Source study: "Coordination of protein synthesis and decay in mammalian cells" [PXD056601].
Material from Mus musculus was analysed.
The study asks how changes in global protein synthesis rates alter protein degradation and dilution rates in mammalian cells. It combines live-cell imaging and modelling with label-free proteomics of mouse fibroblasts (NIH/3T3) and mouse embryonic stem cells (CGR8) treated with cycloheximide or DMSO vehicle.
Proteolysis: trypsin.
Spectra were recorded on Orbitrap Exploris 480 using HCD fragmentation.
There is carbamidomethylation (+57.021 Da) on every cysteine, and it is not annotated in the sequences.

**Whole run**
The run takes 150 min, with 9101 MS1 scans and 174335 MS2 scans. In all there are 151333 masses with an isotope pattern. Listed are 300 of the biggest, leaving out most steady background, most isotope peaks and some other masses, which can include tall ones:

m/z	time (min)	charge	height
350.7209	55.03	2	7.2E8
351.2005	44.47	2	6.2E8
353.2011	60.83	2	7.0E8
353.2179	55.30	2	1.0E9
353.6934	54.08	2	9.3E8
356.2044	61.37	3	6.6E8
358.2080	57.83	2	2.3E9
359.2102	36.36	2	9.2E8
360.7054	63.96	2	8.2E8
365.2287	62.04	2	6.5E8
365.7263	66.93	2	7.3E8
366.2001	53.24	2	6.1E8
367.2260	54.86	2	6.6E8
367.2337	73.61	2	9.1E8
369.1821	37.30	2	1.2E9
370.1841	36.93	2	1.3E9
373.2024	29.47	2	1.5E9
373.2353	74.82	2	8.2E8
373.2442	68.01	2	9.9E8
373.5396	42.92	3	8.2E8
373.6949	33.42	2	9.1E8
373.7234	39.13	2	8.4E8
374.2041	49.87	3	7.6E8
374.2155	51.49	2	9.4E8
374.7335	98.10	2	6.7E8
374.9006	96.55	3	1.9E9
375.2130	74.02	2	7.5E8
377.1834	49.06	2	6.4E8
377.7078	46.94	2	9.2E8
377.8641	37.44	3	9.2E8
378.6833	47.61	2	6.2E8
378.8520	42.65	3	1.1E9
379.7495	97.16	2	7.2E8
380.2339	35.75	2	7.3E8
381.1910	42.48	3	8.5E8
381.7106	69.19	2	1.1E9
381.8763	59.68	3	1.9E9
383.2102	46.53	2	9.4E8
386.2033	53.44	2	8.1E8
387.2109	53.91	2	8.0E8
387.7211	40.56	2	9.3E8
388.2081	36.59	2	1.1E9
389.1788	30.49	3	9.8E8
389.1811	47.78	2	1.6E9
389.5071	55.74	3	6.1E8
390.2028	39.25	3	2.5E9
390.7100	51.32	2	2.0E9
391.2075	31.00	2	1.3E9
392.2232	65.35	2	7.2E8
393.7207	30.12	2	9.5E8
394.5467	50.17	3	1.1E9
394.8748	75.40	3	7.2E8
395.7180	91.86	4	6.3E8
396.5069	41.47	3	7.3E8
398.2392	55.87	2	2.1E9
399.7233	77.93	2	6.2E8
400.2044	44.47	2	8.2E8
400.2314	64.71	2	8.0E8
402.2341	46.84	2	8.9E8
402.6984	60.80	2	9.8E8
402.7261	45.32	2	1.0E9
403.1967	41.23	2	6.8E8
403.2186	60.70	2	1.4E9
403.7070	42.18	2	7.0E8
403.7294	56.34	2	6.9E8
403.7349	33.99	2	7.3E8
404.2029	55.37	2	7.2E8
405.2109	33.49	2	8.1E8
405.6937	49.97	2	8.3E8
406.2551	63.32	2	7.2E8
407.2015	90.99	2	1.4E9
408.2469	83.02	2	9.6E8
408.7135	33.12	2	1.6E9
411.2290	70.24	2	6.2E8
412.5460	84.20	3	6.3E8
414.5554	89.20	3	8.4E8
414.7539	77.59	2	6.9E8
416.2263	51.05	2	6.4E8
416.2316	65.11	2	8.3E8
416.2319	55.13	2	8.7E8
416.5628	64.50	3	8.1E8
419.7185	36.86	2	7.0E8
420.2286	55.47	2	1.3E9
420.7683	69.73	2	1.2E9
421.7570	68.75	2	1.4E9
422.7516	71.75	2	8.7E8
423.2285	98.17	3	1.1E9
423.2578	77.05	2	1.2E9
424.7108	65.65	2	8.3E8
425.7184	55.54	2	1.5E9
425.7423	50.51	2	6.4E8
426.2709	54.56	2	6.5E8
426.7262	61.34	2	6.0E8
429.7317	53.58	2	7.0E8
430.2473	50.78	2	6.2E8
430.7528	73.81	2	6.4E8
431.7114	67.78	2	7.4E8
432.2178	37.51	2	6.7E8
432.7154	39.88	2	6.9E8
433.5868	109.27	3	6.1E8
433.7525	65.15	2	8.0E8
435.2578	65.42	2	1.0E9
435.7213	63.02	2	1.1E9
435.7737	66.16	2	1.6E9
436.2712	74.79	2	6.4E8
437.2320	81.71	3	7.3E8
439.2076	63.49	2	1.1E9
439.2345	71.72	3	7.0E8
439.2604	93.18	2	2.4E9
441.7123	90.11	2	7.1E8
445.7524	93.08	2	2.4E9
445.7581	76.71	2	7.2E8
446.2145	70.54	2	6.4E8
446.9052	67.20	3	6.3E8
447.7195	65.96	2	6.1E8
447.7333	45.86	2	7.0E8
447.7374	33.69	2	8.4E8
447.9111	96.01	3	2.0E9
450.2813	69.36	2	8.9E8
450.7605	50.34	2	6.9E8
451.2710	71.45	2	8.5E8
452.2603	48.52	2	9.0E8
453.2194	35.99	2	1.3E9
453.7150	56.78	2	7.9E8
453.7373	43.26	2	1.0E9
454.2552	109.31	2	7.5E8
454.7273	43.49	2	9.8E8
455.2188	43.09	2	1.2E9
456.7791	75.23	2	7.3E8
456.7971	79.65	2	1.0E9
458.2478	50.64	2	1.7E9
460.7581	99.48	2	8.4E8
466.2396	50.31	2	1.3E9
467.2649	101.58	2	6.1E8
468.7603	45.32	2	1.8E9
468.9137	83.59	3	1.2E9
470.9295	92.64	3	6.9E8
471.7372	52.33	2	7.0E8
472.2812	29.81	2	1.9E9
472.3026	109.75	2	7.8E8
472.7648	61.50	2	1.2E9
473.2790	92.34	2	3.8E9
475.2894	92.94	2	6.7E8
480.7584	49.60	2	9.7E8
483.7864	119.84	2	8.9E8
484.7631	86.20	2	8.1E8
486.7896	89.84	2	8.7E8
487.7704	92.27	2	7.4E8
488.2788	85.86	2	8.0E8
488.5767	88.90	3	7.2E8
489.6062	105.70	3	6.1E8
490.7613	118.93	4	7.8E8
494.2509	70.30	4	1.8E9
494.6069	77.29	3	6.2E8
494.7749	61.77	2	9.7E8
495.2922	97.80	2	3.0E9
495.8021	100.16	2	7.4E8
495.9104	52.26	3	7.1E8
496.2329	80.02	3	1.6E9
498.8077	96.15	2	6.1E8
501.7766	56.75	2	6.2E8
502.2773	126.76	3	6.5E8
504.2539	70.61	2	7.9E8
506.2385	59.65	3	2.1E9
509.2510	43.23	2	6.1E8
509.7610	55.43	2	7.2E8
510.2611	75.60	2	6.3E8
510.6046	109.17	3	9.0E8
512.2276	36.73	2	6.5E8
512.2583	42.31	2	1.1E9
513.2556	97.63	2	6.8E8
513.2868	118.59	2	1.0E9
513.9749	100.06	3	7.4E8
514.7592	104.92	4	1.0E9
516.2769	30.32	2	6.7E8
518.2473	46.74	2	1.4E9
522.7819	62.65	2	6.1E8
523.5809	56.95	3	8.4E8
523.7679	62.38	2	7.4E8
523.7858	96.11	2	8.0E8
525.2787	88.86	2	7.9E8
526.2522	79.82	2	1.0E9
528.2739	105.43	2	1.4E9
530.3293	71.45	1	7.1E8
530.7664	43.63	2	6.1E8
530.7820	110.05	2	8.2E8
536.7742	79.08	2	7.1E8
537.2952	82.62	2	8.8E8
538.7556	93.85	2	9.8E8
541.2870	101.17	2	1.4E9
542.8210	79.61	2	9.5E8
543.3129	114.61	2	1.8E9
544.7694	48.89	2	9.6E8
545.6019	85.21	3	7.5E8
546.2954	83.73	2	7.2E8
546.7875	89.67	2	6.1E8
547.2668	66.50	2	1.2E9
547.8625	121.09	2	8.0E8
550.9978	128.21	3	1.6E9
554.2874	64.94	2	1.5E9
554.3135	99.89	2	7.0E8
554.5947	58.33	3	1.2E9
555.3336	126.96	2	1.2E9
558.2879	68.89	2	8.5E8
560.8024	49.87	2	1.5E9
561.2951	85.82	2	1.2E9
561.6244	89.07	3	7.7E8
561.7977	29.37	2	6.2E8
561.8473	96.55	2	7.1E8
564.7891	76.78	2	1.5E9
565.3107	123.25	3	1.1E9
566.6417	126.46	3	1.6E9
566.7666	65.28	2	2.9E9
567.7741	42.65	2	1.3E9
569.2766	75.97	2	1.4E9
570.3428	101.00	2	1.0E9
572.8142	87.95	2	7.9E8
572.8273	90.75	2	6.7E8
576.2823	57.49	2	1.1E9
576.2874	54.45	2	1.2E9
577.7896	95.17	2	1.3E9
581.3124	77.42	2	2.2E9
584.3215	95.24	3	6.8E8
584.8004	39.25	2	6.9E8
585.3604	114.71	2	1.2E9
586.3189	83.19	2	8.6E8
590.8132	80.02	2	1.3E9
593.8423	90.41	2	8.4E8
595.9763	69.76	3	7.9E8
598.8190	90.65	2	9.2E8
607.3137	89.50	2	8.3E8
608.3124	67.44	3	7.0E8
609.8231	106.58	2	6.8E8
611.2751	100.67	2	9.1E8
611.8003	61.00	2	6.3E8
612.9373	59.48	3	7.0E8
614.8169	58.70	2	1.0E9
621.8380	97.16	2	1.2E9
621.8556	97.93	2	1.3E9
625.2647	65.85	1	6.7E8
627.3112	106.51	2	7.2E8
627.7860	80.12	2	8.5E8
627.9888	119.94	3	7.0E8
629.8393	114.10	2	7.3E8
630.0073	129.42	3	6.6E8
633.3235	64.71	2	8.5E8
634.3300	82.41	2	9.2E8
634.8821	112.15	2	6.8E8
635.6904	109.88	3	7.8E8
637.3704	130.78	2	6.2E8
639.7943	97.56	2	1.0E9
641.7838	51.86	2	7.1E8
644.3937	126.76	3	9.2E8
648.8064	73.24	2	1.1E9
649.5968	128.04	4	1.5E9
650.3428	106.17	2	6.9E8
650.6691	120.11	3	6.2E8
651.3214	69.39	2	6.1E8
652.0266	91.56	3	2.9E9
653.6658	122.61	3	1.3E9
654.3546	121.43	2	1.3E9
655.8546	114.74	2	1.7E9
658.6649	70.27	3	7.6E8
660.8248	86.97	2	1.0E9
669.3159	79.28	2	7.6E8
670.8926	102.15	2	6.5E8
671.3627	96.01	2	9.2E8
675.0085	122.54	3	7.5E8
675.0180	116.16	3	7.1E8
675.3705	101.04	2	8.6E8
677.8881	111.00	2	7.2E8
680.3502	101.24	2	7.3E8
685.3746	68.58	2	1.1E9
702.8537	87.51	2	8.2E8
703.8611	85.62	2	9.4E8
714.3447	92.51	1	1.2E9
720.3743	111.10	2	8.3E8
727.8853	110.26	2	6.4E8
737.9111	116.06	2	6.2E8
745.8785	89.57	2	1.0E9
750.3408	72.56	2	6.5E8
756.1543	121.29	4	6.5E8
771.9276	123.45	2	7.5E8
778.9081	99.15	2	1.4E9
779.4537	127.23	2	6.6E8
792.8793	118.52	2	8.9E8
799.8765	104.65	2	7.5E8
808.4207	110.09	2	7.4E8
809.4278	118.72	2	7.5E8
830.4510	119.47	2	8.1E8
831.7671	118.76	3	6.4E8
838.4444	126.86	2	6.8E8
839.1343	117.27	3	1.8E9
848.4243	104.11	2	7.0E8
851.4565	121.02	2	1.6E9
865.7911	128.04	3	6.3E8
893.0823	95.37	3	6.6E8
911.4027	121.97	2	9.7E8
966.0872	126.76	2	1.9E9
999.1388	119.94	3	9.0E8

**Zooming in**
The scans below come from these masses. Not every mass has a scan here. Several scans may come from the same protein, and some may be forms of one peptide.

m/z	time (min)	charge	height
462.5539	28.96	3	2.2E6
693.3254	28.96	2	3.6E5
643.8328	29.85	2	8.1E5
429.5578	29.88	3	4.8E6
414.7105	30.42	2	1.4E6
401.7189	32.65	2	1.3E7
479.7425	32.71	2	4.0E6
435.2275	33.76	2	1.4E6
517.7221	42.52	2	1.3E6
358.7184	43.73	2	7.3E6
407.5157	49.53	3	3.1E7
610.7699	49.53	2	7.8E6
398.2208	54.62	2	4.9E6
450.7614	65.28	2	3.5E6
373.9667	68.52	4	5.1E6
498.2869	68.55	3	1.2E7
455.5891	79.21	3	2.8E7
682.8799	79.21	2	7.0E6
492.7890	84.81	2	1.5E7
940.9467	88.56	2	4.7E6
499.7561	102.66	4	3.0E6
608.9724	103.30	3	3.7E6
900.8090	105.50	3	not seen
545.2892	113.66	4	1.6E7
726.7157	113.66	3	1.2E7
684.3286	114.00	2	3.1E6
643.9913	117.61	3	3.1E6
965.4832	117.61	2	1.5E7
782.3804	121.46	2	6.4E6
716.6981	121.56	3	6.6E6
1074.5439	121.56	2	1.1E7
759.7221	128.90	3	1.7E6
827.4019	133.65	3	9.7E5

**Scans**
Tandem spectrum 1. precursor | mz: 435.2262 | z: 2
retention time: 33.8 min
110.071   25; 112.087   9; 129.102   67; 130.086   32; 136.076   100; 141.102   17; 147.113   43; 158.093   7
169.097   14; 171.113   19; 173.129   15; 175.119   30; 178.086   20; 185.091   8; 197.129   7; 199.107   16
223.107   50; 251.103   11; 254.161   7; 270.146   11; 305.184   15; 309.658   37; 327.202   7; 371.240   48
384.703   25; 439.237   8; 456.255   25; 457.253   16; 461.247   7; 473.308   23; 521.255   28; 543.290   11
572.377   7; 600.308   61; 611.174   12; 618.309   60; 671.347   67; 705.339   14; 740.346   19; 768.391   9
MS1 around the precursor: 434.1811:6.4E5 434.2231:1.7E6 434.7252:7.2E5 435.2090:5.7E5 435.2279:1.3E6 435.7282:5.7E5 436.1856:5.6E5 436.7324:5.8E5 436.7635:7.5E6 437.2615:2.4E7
What each peak is: 175.119: y1 +R, 456.255: y4 +PSP, 543.290: y5 +S, 600.308: y6 +G, 671.347: y7 +A, 768.391: y8 +P, 384.703: y8(2+), 199.107: b2 +TP, 270.146: b3 +A, 158.093: y1-NH3, 254.161: y2-H2O, 171.113: a2, 112.087: imm. R-NH3
Peptide: TPAGSPSPR
Conf.: 99%
Protein: Ubiquitin carboxyl-terminal hydrolase 36 (Usp36, B1AQJ2)

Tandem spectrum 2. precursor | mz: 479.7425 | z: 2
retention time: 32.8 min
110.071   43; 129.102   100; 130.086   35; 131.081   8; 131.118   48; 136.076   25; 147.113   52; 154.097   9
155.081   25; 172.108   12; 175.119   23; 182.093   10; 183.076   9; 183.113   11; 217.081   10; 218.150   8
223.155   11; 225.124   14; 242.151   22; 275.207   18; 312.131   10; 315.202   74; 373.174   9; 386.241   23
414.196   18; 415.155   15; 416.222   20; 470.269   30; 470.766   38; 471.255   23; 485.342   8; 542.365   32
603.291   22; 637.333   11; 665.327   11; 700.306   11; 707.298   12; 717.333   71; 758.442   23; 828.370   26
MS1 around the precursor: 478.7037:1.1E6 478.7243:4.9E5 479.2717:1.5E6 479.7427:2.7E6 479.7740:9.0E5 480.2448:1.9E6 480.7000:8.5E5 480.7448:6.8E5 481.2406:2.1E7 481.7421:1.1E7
What each peak is: 147.113: y1 +K, 218.150: y2 +A, 315.202: y3 +P, 386.241: y4 +A, 603.291: y6 +GC, 717.333: y7 +N, 242.151: b2 +LQ, 129.102: y1-H2O, 130.086: y1-NH3, 700.306: y7-NH3, 828.370: y8-NH3, 225.124: b2-NH3
Peptide: LQNGCAPAK
Conf.: 99%
Protein: Ubiquitin carboxyl-terminal hydrolase 36 (Usp36, B1AQJ2)

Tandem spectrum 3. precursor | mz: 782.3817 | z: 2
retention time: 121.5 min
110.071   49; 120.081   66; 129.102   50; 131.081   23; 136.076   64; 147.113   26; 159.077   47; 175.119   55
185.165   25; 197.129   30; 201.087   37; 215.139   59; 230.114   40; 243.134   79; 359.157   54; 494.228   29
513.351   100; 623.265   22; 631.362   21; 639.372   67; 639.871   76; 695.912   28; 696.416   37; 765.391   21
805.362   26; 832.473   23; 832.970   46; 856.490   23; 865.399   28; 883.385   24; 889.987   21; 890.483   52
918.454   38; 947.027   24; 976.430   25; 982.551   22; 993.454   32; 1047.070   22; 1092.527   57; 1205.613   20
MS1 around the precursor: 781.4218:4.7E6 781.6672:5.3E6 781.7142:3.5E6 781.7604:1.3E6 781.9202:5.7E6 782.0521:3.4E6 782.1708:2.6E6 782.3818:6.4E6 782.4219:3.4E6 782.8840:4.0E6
What each peak is: 147.113: y1 +K, 494.228: y4 +SME, 623.265: y5 +E, 865.399: y7 +EI, 993.454: y8 +Q, 1092.527: y9 +V, 1205.613: y10 +I, 159.077: b2 +SA, 230.114: b3 +A, 359.157: b4 +E, 129.102: y1-H2O, 976.430: y8-NH3, 131.081: a2
Peptide: SAAEIVQEIESMEK
Conf.: 99%
Protein: E3 ubiquitin-protein ligase RAD18 (Rad18, Q9QXK2)

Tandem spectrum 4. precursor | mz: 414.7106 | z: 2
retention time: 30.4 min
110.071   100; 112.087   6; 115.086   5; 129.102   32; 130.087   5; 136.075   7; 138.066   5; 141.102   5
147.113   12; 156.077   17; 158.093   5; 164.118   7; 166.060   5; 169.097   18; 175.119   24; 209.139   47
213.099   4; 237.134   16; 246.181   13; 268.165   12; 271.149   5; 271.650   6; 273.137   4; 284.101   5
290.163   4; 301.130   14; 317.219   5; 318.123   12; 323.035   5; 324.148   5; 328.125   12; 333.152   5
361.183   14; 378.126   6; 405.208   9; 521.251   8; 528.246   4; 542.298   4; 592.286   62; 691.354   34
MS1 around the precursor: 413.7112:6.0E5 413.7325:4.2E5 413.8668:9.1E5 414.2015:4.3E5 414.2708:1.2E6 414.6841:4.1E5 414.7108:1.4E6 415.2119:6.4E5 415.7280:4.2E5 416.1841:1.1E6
What each peak is: 175.119: y1 +R, 521.251: y4 +SVC, 592.286: y5 +A, 691.354: y6 +V, 237.134: b2 +HV, 158.093: y1-NH3, 318.123: y2-NH3, 290.163: b3-H2O, 209.139: a2, 110.071: imm. H, 112.087: imm. R-NH3
Peptide: HVASVCR
Conf.: 95%
Protein: EGF domain-specific O-linked N-acetylglucosamine transferase (Eogt, Q8BYW9)

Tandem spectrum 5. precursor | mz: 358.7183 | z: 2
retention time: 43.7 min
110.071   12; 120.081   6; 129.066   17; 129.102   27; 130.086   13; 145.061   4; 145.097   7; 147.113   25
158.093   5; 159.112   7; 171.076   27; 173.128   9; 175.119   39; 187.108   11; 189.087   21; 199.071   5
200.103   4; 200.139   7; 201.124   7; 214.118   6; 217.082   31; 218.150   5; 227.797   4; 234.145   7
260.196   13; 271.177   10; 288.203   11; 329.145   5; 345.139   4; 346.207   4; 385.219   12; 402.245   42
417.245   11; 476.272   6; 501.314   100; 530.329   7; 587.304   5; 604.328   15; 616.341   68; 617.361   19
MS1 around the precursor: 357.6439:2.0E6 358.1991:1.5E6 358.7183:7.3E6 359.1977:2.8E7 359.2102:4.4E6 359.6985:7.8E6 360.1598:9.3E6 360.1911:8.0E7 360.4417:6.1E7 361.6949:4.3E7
What each peak is: 147.113: y1 +K, 218.150: y2 +A, 346.207: y3 +Q, 417.245: y4 +A, 530.329: y5 +L, 617.361: y6 +S, 187.108: b2 +VS, 129.102: y1-H2O, 130.086: y1-NH3, 200.139: y2-H2O, 201.124: y2-NH3, 159.112: a2
Peptide: VSLAQAK
Conf.: 99%
Protein: WASH complex subunit 1 (Washc1, Q8VDD8)

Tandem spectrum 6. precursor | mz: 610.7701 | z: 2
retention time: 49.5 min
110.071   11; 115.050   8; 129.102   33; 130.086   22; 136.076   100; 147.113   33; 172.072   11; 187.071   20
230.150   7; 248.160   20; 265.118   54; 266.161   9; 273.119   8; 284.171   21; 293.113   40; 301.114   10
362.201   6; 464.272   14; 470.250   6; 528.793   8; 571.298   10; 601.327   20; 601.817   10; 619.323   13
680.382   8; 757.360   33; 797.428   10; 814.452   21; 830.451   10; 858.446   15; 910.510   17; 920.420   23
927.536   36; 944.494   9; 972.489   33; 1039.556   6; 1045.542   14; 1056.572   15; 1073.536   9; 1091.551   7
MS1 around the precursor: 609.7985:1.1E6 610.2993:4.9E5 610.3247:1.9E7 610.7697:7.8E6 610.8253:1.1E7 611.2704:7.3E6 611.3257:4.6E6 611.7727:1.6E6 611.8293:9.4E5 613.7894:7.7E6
What each peak is: 147.113: y1 +K, 284.171: y2 +H, 470.250: y3 +W, 571.298: y4 +T, 757.360: y6 +GE, 920.420: y7 +Y, 115.050: b2 +GG, 172.072: b3 +G, 301.114: b4 +E, 129.102: y1-H2O, 130.086: y1-NH3, 266.161: y2-H2O, 273.119: a4, 110.071: imm. H, 136.076: imm. Y
Peptide: GGGEYGETWHK
Conf.: 99%
Protein: Prolyl endopeptidase (Prep, Q9QUR6)

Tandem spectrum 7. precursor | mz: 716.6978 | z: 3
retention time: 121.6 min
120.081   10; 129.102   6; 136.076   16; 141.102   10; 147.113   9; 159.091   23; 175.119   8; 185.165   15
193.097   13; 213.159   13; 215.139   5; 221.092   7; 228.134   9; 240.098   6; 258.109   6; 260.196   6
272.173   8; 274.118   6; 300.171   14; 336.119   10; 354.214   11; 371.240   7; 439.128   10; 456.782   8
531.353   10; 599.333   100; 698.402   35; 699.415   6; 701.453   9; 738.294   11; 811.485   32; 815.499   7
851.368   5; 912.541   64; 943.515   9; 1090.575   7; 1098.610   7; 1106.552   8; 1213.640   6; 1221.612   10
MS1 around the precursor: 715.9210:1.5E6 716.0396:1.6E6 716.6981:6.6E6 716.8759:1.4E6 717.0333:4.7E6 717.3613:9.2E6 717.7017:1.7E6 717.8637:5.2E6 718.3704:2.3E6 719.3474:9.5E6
What each peak is: 147.113: y1 +K, 260.196: y2 +L, 531.353: y5 +TGI, 701.453: y7 +GI, 815.499: y8 +N, 912.541: y9 +P, 456.782: y9(2+), 300.171: b2 +LW, 738.294: b5 +YCD, 851.368: b6 +L, 129.102: y1-H2O, 272.173: a2, 439.128: int YCD, 136.076: imm. Y, 159.091: imm. W
Peptide: LWYCDLQQEPNGITGILK
Conf.: 99%
Protein: Prolyl endopeptidase (Prep, Q9QUR6)

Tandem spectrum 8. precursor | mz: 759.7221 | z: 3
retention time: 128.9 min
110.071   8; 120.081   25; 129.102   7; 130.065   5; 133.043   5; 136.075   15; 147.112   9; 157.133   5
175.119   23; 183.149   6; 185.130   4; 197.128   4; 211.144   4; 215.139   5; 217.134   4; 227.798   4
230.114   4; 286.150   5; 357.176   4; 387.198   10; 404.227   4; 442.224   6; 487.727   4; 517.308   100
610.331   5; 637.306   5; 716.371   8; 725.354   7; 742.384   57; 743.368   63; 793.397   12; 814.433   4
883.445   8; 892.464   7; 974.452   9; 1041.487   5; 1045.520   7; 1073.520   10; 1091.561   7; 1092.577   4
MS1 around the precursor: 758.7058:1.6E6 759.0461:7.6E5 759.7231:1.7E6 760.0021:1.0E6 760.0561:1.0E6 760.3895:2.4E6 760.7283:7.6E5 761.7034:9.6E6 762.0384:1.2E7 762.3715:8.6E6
What each peak is: 147.112: y1 +K, 637.306: y5, 793.397: y7 +GV, 892.464: y8 +V, 1091.561: y10 +AQ, 610.331: b5, 974.452: b8 +FGC, 487.727: b8(2+), 1073.520: b9 +V, 129.102: y1-H2O, 1045.520: a9, 120.081: imm. F, 133.043: imm. C(cam)
Peptide: QRPDLFGCVIAQVGVMDMLK
Conf.: 90%
Protein: Prolyl endopeptidase (Prep, Q9QUR6)

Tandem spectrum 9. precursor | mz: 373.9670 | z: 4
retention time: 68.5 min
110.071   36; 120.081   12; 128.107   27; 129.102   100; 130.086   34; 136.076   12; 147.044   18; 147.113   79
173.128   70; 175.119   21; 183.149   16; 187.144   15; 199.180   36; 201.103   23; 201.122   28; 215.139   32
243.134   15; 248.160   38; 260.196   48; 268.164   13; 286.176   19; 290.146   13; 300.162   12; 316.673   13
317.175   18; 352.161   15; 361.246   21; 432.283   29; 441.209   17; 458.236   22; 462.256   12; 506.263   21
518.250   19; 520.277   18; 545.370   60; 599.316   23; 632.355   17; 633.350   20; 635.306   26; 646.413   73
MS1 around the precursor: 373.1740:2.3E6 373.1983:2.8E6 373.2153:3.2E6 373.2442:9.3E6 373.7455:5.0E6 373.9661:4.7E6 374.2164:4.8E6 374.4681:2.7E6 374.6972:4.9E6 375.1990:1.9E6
What each peak is: 147.113: y1 +K, 248.160: y2 +T, 462.256: y4 +VD, 599.316: y5 +H, 300.162: y5(2+), 458.236: b4, 129.102: y1-H2O, 130.086: y1-NH3, 120.081: b2-H2O(2+), 441.209: b4-NH3, 352.161: int HVD, 110.071: imm. H
Peptide: KQSNPLLIHVDTK
Conf.: 90%
Protein: Prolyl endopeptidase (Prep, Q9QUR6)

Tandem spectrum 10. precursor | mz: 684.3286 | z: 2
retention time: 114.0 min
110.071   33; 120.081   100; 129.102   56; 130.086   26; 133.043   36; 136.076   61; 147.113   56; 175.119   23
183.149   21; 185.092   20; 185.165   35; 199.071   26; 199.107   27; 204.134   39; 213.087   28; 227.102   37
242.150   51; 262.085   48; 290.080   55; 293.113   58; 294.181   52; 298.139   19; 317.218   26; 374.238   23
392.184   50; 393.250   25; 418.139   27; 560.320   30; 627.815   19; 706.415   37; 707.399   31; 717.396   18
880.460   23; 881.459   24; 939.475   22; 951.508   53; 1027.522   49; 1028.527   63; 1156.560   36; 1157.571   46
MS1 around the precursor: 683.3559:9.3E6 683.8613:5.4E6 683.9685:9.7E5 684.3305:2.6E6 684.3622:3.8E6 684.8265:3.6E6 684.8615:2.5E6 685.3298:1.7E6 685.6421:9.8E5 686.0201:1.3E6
What each peak is: 147.113: y1 +K, 204.134: y2 +G, 317.218: y3 +L, 706.415: y6 +FEL, 129.102: y1-H2O, 130.086: y1-NH3, 213.087: b2-H2O, 120.081: imm. F, 133.043: imm. C(cam)
Peptide: ETGDCVFELLGK
Conf.: 90%
Protein: E3 ubiquitin-protein ligase RAD18 (Rad18, Q9QXK2)

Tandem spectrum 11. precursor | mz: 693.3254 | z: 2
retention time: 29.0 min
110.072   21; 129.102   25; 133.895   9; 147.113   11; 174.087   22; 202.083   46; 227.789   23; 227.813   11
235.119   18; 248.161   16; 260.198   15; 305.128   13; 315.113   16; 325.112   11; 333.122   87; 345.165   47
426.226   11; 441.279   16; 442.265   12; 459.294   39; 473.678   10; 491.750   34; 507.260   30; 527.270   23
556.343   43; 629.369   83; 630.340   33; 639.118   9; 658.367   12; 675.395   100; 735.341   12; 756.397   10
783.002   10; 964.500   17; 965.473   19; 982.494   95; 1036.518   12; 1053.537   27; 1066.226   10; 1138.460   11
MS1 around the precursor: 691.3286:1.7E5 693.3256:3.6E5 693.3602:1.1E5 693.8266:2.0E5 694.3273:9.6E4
What each peak is: 147.113: y1 +K, 248.161: y2 +T, 756.397: y6, 982.494: y8 +PE, 491.750: y8(2+), 1053.537: y9 +A, 527.270: y9(2+), 202.083: b2 +NS, 333.122: b3 +M, 129.102: y1-H2O, 964.500: y8-H2O, 965.473: y8-NH3, 1036.518: y9-NH3, 315.113: b3-H2O, 174.087: a2, 305.128: a3, 735.341: int PEKENH, 110.072: imm. H
Peptide: NSMAPEKENHTK
Conf.: 99%
Protein: Heme oxygenase 2 (Hmox2, O70252)

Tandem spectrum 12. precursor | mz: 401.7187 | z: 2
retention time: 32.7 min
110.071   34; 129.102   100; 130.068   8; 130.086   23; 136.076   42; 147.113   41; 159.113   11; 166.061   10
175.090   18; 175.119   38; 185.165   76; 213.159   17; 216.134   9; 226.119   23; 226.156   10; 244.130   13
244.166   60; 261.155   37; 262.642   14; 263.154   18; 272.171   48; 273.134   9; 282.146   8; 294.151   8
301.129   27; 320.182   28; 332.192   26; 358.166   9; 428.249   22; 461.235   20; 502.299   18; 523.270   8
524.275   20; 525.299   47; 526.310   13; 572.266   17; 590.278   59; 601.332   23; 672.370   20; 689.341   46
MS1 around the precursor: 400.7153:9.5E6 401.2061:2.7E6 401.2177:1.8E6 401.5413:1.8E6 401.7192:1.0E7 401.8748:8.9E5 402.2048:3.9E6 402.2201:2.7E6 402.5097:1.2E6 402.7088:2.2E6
What each peak is: 147.113: y1 +K, 261.155: y2 +N, 332.192: y3 +A, 461.235: y4 +E, 590.278: y5 +E, 689.341: y6 +V, 213.159: b2 +IV, 129.102: y1-H2O, 130.086: y1-NH3, 244.130: y2-NH3, 572.266: y5-H2O, 524.275: b5-H2O, 185.165: a2
Peptide: IVEEANK
Conf.: 99%
Protein: Heme oxygenase 2 (Hmox2, O70252)

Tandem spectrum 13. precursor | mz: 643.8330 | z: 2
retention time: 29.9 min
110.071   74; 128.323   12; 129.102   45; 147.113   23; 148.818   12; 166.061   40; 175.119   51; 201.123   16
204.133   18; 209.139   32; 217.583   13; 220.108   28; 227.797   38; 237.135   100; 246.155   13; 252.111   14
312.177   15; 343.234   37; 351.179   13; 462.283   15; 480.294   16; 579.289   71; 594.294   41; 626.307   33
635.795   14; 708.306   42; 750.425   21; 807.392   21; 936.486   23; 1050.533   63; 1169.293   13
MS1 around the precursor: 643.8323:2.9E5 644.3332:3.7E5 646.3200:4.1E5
What each peak is: 147.113: y1 +K, 343.234: y3 +PV, 480.294: y4 +H, 750.425: y7 +AAQ, 936.486: y9 +AD, 1050.533: y10 +N, 594.294: y11(2+) +H, 237.135: b2 +VH, 351.179: b3 +N, 129.102: y1-H2O, 462.283: y4-H2O, 209.139: a2, 252.111: int HN, 110.071: imm. H
Peptide: VHNADAAQHPVK
Conf.: 99%
Protein: E3 ubiquitin-protein ligase RAD18 (Rad18, Q9QXK2)

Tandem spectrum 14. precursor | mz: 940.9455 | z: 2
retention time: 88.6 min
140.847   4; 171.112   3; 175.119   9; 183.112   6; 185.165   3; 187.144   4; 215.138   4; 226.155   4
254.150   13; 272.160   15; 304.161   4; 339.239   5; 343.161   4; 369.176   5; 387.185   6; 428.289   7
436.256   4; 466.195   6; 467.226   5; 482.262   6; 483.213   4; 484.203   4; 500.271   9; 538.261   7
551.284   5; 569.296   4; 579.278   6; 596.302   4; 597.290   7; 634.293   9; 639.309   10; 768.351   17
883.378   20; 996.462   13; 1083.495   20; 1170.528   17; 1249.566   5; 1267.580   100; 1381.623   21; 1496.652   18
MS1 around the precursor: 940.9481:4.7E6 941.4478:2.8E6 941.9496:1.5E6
What each peak is: 175.119: y1 +R, 304.161: y2 +E, 467.226: y3 +Y, 538.261: y4 +A, 639.309: y5 +T, 768.351: y6 +E, 883.378: y7 +D, 996.462: y8 +L, 1083.495: y9 +S, 1170.528: y10 +S, 1267.580: y11 +P, 634.293: y11(2+), 1381.623: y12 +N, 1496.652: y13 +D, 171.112: b2 +LG, 272.160: b3 +T, 500.271: b5 +LD, 1249.566: y11-H2O, 254.150: b3-H2O, 482.262: b5-H2O, 596.302: b6-H2O, 597.290: b6-NH3, 187.144: int TL-CO, 215.138: int TL, 343.161: int LDN, 387.185: int GTLD
Peptide: LGTLDNPSSLDETAYER
Conf.: 99%
Protein: Frataxin, mitochondrial (Fxn, O35943)

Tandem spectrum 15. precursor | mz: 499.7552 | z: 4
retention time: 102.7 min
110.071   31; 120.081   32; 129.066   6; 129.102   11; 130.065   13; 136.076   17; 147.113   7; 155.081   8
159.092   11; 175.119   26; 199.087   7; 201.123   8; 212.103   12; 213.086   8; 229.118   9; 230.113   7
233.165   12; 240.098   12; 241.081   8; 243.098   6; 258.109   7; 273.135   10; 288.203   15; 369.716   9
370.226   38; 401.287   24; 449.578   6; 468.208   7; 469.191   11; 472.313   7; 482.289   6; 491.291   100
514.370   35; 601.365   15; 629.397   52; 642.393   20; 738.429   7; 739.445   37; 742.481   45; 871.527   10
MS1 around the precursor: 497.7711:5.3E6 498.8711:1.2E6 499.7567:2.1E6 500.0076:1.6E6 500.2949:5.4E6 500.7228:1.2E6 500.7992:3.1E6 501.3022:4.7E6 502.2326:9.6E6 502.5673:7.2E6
What each peak is: 175.119: y1 +R, 601.365: y5, 738.429: y6 +H, 369.716: y6(2+), 449.578: y12(3+), 273.135: a2, 110.071: imm. H, 136.076: imm. Y, 159.092: imm. W
Peptide: NWVYSHDGVSLHELLAR
Conf.: 80%
Protein: Frataxin, mitochondrial (Fxn, O35943), if the peptide is right

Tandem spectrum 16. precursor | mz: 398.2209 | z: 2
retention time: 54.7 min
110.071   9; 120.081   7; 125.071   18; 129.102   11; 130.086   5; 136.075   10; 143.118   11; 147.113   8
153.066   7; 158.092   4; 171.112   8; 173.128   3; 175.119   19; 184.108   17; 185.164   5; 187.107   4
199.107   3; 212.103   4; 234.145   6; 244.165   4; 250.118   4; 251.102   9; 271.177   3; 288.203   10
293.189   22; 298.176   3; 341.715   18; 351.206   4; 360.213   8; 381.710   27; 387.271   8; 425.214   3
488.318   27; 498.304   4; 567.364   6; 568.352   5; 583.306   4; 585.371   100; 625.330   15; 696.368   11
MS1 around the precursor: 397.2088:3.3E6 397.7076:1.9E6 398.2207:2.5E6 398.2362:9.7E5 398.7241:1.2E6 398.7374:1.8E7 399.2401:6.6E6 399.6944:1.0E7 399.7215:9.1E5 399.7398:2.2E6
What each peak is: 175.119: y1 +R, 425.214: y3 +SY, 625.330: y5 +SL, 696.368: y6 +A, 171.112: b2 +VA, 158.092: y1-NH3, 143.118: a2, 136.075: imm. Y
Peptide: VASLSYR
Conf.: 95%
Protein: Ubiquitin carboxyl-terminal hydrolase 36 (Usp36, B1AQJ2)

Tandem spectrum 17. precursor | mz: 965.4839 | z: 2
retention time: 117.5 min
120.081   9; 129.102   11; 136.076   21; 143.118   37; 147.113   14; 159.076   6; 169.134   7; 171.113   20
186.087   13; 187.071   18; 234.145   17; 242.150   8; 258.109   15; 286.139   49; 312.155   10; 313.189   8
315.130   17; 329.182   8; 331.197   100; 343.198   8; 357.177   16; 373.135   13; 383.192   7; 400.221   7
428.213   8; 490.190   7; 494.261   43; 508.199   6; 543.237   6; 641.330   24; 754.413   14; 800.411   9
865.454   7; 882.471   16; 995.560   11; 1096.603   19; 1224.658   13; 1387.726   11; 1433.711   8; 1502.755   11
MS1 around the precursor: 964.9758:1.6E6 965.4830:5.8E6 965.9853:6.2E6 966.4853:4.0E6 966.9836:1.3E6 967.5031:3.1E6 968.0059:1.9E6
What each peak is: 147.113: y1 +K, 234.145: y2 +S, 331.197: y3 +P, 494.261: y4 +Y, 641.330: y5 +F, 754.413: y6 +I, 882.471: y7 +Q, 995.560: y8 +I, 1096.603: y9 +T, 1224.658: y10 +Q, 1387.726: y11 +Y, 1502.755: y12 +D, 171.113: b2 +GI, 286.139: b3 +D, 357.177: b4 +A, 428.213: b5 +A, 543.237: b6 +D, 129.102: y1-H2O, 313.189: y3-H2O, 143.118: a2, 329.182: a4, 400.221: a5, 159.076: int DA-CO, 187.071: int DA, 242.150: int IQ, 258.109: int DAA, 343.198: int QTI, 373.135: int DAAD, 120.081: imm. F, 136.076: imm. Y
Peptide: GIDAADYQTIQIFYPSK
Conf.: 99%
Protein: Prolyl endopeptidase (Prep, Q9QUR6)

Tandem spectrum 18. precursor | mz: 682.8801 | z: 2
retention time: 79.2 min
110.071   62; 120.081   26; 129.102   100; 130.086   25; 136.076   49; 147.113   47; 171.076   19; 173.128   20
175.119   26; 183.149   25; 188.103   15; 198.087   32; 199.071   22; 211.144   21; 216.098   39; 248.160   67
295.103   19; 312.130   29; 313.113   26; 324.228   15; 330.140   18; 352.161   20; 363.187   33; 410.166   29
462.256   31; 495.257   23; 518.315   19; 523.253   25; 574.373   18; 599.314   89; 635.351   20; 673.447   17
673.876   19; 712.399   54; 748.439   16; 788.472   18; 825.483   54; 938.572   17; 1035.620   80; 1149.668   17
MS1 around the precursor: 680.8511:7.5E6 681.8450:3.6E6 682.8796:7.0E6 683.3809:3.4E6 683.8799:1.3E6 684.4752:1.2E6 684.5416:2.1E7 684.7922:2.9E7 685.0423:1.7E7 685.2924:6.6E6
Against scan 9, this peptide measures about 128.09 Da lighter. Shared peaks include scan 9's y1, y2, y4 and y5. Shifted by that mass: that scan's b4 to 330.140 (b3 here).
What each peak is: 147.113: y1 +K, 248.160: y2 +T, 363.187: y3 +D, 462.256: y4 +V, 599.314: y5 +H, 712.399: y6 +I, 825.483: y7 +L, 938.572: y8 +L, 1035.620: y9 +P, 518.315: y9(2+), 1149.668: y10 +N, 216.098: b2 +QS, 330.140: b3 +N, 129.102: y1-H2O, 130.086: y1-NH3, 198.087: b2-H2O, 199.071: b2-NH3, 312.130: b3-H2O, 313.113: b3-NH3, 410.166: b4-NH3, 523.253: b5-NH3, 635.351: b6-H2O, 748.439: b7-H2O, 188.103: a2, 673.876: precursor-H2O(2+), 183.149: int PL-CO, 211.144: int PL, 324.228: int PLL, 352.161: int HVD, 574.373: int PLLIH, 110.071: imm. H
Peptide: QSNPLLIHVDTK
Conf.: 99%
Protein: Prolyl endopeptidase (Prep, Q9QUR6)

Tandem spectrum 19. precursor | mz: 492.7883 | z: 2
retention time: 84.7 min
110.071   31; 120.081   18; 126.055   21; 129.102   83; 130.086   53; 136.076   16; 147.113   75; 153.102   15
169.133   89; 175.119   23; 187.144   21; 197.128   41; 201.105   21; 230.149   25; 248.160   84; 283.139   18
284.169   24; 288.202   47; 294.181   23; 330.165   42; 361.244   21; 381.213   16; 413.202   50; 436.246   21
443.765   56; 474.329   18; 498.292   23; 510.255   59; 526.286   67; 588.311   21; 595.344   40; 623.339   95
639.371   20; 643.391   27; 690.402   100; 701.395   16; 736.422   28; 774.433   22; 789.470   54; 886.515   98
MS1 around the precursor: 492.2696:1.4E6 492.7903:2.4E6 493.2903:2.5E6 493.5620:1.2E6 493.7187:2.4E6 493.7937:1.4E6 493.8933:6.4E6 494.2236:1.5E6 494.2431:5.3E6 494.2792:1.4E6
What each peak is: 147.113: y1 +K, 284.169: y2 +H, 643.391: y5 +FIV, 774.433: y6 +M, 436.246: y7(2+) +P, 701.395: b6, 129.102: y1-H2O, 130.086: y1-NH3, 110.071: imm. H, 120.081: imm. F
Peptide: IPMFIVHK
Conf.: 99%
Protein: Prolyl endopeptidase (Prep, Q9QUR6)

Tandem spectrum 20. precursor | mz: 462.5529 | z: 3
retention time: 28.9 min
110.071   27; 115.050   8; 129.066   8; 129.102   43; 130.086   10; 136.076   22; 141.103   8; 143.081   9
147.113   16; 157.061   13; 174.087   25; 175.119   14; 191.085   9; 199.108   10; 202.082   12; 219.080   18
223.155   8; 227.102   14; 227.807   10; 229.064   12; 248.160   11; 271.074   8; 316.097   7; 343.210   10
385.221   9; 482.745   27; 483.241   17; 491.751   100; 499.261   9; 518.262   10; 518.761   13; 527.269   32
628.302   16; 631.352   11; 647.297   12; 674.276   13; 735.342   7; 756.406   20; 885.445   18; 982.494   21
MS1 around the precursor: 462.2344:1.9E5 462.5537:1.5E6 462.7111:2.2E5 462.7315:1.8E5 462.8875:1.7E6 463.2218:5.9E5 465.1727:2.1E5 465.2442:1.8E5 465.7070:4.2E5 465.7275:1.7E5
The same neutral mass as scan 11, in a different charge state and at about the same time. Recurring here: scan 11's b2, y1, y2, y6, y8, y8(2+) and y9(2+).
What each peak is: 147.113: y1 +K, 248.160: y2 +T, 385.221: y3 +H, 499.261: y4 +N, 628.302: y5 +E, 756.406: y6 +K, 885.445: y7 +E, 982.494: y8 +P, 491.751: y8(2+), 527.269: y9(2+) +A, 202.082: b2 +NS, 129.102: y1-H2O, 130.086: y1-NH3, 482.745: y8-H2O(2+), 483.241: y8-NH3(2+), 518.262: y9-H2O(2+), 518.761: y9-NH3(2+), 316.097: b3-NH3, 174.087: a2, 191.085: int SM-CO, 199.108: int PE-CO, 219.080: int SM, 227.102: int PE, 735.342: int PEKENH, 110.071: imm. H
Peptide: NSMAPEKENHTK
Conf.: 99%
Protein: Heme oxygenase 2 (Hmox2, O70252)

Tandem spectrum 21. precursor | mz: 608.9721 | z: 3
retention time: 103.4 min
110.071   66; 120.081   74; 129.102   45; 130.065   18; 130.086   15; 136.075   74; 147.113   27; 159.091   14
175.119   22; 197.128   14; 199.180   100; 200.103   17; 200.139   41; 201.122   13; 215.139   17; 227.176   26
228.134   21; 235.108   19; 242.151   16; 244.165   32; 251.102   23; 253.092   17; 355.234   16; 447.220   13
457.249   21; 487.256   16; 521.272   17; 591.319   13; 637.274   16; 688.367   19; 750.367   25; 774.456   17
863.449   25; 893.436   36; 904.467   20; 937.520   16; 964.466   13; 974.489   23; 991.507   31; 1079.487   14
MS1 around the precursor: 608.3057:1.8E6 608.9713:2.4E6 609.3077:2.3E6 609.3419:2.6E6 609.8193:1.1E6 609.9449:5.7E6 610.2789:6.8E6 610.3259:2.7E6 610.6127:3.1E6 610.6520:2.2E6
What each peak is: 147.113: y1 +K, 893.436: y7, 447.220: y7(2+), 227.176: b2 +LI, 129.102: y1-H2O, 130.086: y1-NH3, 199.180: a2, 120.081: imm. F, 159.091: imm. W
Peptide: LINIDFTDPDESKW[Trp->Kynurenin]K
Conf.: 35%
Protein: Prolyl endopeptidase (Prep, Q9QUR6), if the peptide is right

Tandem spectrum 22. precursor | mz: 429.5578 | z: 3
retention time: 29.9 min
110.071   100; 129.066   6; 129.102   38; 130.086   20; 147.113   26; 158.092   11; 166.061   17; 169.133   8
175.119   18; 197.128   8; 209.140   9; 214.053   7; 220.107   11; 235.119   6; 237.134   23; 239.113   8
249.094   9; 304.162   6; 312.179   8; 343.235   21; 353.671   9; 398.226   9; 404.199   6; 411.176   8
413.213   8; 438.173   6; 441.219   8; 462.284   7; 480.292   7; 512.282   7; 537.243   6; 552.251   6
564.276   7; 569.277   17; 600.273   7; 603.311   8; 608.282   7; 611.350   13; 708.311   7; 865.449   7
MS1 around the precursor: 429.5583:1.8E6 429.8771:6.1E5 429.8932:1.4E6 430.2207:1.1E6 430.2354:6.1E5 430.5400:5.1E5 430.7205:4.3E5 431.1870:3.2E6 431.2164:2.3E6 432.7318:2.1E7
The same neutral mass as scan 13, at another charge and at about the same time. The peaks in common include scan 13's b2, y1, y3 and y4.
What each peak is: 147.113: y1 +K, 343.235: y3 +PV, 480.292: y4 +H, 865.449: y8, 237.134: b2 +VH, 537.243: b5 +NAD, 608.282: b6 +A, 404.199: b8(2+) +AQ, 129.102: y1-H2O, 130.086: y1-NH3, 462.284: y4-H2O, 209.140: a2, 169.133: int PV-CO, 197.128: int PV, 235.119: int HP, 438.173: int HNAD, 110.071: imm. H
Peptide: VHNADAAQHPVK
Conf.: 99%
Protein: E3 ubiquitin-protein ligase RAD18 (Rad18, Q9QXK2)

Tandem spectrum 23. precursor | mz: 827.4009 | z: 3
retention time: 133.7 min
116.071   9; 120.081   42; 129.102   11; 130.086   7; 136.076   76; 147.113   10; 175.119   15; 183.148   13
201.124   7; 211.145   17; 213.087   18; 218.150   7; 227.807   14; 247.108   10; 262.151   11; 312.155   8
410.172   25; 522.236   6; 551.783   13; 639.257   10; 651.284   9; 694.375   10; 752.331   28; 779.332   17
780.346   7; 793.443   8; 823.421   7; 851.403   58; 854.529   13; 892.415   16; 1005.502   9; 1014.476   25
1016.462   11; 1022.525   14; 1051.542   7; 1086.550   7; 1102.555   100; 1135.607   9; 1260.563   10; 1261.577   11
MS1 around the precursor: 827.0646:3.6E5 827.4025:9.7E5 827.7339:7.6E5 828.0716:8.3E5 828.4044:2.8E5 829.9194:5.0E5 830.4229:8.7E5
What each peak is: 147.113: y1 +K, 218.150: y2 +A, 694.375: y6, 793.443: y7 +V, 1022.525: y9 +ND, 1135.607: y10 +L, 129.102: y1-H2O, 130.086: y1-NH3, 201.124: y2-NH3, 1005.502: y9-NH3, 1016.462: b9-H2O, 120.081: imm. F
Peptide: QPACLETFSPDVLNDVSELFAK
Conf.: 90%
Protein: Cap-specific mRNA (nucleoside-2'-O-)-methyltransferase 2 (Cmtr2, Q8BWQ4)
Probably mixed in: HGWEELVYYTVPLIQEMESR (3+), giving 175.119: y1, 262.151: y2, 522.236: y4, 639.257: b5, 752.331: b6, 779.332: y6, 851.403: b7, 892.415: y7, 1102.555: y9

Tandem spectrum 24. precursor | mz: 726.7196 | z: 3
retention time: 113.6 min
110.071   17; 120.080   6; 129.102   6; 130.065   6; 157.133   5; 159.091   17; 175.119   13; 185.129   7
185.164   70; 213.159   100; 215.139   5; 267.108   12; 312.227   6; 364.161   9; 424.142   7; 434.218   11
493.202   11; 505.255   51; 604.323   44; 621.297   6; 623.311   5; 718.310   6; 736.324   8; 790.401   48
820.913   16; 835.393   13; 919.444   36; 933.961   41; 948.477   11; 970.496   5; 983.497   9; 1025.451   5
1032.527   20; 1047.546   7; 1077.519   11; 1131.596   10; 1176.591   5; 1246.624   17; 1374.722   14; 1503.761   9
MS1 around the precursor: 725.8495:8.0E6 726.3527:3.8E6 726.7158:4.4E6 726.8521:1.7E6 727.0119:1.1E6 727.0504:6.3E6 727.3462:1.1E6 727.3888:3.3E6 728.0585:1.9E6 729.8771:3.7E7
What each peak is: 175.119: y1 +R, 434.218: y3 +CV, 505.255: y4 +A, 604.323: y5 +V, 790.401: y6 +W, 919.444: y7 +E, 1032.527: y8 +L, 1131.596: y9 +V, 1246.624: y10 +D, 1374.722: y11 +K, 1503.761: y12 +E, 820.913: y13(2+) +H, 933.961: y15(2+) +PE, 983.497: y16(2+) +V, 213.159: b2 +VL, 312.227: b3 +V, 1047.546: b9, 185.164: a2, 267.108: int EH, 364.161: int PEH, 493.202: int PEHE, 621.297: int PEHEK, 736.324: int PEHEKD, 110.071: imm. H, 159.091: imm. W
Peptide: VLVPEHEKDVLEWVACVR
Conf.: 99%
Protein: Prolyl endopeptidase (Prep, Q9QUR6)

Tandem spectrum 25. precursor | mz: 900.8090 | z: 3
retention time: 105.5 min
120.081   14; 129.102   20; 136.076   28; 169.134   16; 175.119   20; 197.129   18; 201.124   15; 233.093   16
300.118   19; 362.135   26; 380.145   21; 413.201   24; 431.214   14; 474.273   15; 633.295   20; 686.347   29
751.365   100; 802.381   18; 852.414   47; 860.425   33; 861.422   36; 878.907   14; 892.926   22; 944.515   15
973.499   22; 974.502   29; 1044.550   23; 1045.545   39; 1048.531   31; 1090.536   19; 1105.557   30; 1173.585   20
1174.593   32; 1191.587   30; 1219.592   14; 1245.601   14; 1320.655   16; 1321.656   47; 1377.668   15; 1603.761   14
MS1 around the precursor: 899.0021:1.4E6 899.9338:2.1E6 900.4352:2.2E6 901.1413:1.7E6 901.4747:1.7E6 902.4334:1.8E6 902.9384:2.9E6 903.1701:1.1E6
What each peak is: 751.365: y7, 852.414: y8 +T, 1048.531: y10 +PV, 1105.557: y11 +G, 1219.592: y12 +N, 431.214: b4, 129.102: y1-H2O, 300.118: b3-H2O, 413.201: b4-H2O
Peptide: ETSLLGKPVLGLSDANGPVTPSTSTMK
Conf.: 60%
Protein: E3 ubiquitin-protein ligase RAD18 (Rad18, Q9QXK2), if the peptide is right
Probably mixed in: YSEVFEAINITNNER (2+), giving 175.119: y1, 380.145: b3, 633.295: y5, 860.425: y7, 1044.550: y9, 1173.585: y10, 1320.655: y11

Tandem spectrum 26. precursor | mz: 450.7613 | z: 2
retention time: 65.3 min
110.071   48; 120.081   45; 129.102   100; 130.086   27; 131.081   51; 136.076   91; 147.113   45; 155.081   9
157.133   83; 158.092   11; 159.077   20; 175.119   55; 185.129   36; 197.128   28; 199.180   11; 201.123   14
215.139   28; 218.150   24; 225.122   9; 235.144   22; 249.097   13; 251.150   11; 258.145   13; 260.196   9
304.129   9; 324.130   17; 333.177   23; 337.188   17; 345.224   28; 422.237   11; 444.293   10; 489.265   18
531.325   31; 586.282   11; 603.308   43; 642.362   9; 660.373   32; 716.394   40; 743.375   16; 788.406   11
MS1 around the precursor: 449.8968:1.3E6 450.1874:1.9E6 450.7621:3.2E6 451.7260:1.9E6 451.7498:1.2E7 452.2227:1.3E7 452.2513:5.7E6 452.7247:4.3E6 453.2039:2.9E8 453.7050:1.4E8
What each peak is: 147.113: y1 +K, 218.150: y2 +A, 333.177: y3 +D, 489.265: y5 +GV, 603.308: y6 +N, 716.394: y7 +L, 185.129: b2 +AL, 129.102: y1-H2O, 130.086: y1-NH3, 201.123: y2-NH3, 586.282: y6-NH3, 157.133: a2
Peptide: ALLNGVDAK
Conf.: 99%
Protein: Ubiquitin carboxyl-terminal hydrolase 36 (Usp36, B1AQJ2)

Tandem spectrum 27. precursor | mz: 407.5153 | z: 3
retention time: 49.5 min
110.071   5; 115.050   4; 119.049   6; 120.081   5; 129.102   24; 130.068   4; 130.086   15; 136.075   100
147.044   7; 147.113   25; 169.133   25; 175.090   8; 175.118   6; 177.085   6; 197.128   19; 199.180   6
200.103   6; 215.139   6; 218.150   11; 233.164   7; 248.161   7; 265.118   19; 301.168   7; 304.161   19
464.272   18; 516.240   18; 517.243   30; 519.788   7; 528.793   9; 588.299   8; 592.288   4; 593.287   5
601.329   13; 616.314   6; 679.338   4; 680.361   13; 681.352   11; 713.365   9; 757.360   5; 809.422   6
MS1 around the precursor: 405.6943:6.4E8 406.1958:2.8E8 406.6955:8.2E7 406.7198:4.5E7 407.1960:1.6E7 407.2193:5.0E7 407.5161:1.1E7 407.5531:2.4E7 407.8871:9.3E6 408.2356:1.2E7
Same neutral mass as scan 6, at another charge and at about the same time. Shared peaks include that scan's b2, y1 and y6.
What each peak is: 147.113: y1 +K, 757.360: y6, 115.050: b2 +GG, 129.102: y1-H2O, 130.086: y1-NH3, 516.240: y8-H2O(2+), 110.071: imm. H, 136.075: imm. Y
Peptide: GGGEYGETWHK
Conf.: 90%
Protein: Prolyl endopeptidase (Prep, Q9QUR6)

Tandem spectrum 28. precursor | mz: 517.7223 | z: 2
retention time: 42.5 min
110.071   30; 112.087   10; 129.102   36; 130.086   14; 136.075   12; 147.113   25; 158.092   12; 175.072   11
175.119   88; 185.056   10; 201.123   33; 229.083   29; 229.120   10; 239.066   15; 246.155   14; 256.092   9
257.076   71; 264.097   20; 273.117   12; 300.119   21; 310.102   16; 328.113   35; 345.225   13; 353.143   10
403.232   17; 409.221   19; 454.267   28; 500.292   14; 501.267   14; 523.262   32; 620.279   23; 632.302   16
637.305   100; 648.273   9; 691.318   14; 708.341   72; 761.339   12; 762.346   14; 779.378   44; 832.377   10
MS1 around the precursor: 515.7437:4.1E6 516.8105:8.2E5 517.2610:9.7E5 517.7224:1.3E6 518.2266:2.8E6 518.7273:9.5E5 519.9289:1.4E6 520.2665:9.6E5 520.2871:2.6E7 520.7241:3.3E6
What each peak is: 175.119: y1 +R, 345.225: y3 +LG, 632.302: y6 +DGD, 761.339: y7 +E, 832.377: y8 +A, 158.092: y1-NH3, 185.056: b2-H2O, 256.092: b3-H2O, 175.072: a2, 112.087: imm. R-NH3
Peptide: DSAEDGDLGR
Conf.: 99%
Protein: Ubiquitin carboxyl-terminal hydrolase 36 (Usp36, B1AQJ2)

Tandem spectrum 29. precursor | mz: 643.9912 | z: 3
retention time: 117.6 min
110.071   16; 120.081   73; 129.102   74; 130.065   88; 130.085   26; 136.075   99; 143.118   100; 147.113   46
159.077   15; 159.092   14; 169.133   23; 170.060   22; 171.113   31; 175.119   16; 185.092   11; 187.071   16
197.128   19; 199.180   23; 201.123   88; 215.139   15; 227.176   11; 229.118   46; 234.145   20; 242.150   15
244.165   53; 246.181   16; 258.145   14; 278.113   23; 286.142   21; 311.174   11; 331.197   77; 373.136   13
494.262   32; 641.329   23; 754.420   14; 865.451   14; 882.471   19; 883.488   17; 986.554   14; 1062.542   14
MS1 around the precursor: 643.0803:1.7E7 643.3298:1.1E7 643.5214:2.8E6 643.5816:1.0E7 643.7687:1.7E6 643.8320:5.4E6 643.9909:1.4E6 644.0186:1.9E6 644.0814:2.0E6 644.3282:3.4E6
The same neutral mass as scan 17, in a different charge state and at about the same time. Recurring here: scan 17's b3, y1, y2, y3, y4, y5, y6 and y7.
What each peak is: 147.113: y1 +K, 234.145: y2 +S, 331.197: y3 +P, 494.262: y4 +Y, 641.329: y5 +F, 754.420: y6 +I, 882.471: y7 +Q, 171.113: b2 +GI, 286.142: b3 +D, 129.102: y1-H2O, 130.085: y1-NH3, 865.451: y7-NH3, 143.118: a2, 258.145: a3, 159.077: int DA-CO, 185.092: int PS, 187.071: int DA, 197.128: int TI-H2O, 201.123: int ID-CO, 215.139: int TI, 229.118: int ID, 242.150: int IQ, 373.136: int DAAD, 120.081: imm. F, 136.075: imm. Y
Peptide: GIDAADYQTIQIFYPSK
Conf.: 99%
Protein: Prolyl endopeptidase (Prep, Q9QUR6)

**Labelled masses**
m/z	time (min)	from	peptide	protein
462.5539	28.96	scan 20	NSMAPEKENHTK	Hmox2
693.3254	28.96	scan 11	NSMAPEKENHTK	Hmox2
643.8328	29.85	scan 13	VHNADAAQHPVK	Rad18
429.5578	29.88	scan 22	VHNADAAQHPVK	Rad18
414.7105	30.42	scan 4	HVASVCR	Eogt
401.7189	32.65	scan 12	IVEEANK	Hmox2
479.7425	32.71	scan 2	LQNGCAPAK	Usp36
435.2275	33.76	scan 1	TPAGSPSPR	Usp36
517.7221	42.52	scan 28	DSAEDGDLGR	Usp36
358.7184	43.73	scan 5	VSLAQAK	Washc1
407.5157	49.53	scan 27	GGGEYGETWHK	Prep
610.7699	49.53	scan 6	GGGEYGETWHK	Prep
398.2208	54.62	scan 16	VASLSYR	Usp36
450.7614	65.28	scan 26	ALLNGVDAK	Usp36
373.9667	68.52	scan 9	KQSNPLLIHVDTK	Prep
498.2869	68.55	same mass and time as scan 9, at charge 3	KQSNPLLIHVDTK	Prep
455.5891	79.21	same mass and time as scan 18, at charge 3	QSNPLLIHVDTK	Prep
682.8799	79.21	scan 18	QSNPLLIHVDTK	Prep
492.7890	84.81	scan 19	IPMFIVHK	Prep
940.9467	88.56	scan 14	LGTLDNPSSLDETAYER	Fxn
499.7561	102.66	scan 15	NWVYSHDGVSLHELLAR (uncertain)	Fxn, if the peptide is right
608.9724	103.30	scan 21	LINIDFTDPDESKW[Trp->Kynurenin]K (only a guess)	Prep, if the peptide is right
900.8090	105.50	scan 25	ETSLLGKPVLGLSDANGPVTPSTSTMK (uncertain)	Rad18, if the peptide is right
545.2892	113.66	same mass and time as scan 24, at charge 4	VLVPEHEKDVLEWVACVR	Prep
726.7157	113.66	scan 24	VLVPEHEKDVLEWVACVR	Prep
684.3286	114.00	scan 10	ETGDCVFELLGK	Rad18
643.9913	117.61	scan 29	GIDAADYQTIQIFYPSK	Prep
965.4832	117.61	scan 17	GIDAADYQTIQIFYPSK	Prep
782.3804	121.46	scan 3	SAAEIVQEIESMEK	Rad18
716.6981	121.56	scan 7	LWYCDLQQEPNGITGILK	Prep
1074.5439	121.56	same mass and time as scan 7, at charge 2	LWYCDLQQEPNGITGILK	Prep
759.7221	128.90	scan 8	QRPDLFGCVIAQVGVMDMLK	Prep
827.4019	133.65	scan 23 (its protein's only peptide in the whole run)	QPACLETFSPDVLNDVSELFAK	Cmtr2 (rests on one peptide)

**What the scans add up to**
- Scans 1, 2, 16, 26 and 28: 5 peptides of Ubiquitin carboxyl-terminal hydrolase 36 (Usp36, B1AQJ2). These scans cover residues 17-26, 499-516, 649-657 and 1091-1097 of its 1098 residues.
- Scans 3, 10, 13 and 22: 3 peptides of E3 ubiquitin-protein ligase RAD18 (Rad18, Q9QXK2). These scans cover residues 116-127, 140-151 and 296-309 of its 509 residues. Scan 25 may belong here too.
- Scans 6, 7, 8, 9, 17, 18, 19, 24, 27 and 29: 8 peptides of Prolyl endopeptidase (Prep, Q9QUR6). These scans cover residues 261-278, 328-345, 429-445, 450-457, 506-516, 566-585 and 665-677 of its 710 residues. Scan 21 may belong here too.
- Scans 11, 12 and 20: 2 peptides of Heme oxygenase 2 (Hmox2, O70252). These scans cover residues 17-28 and 218-224 of its 315 residues.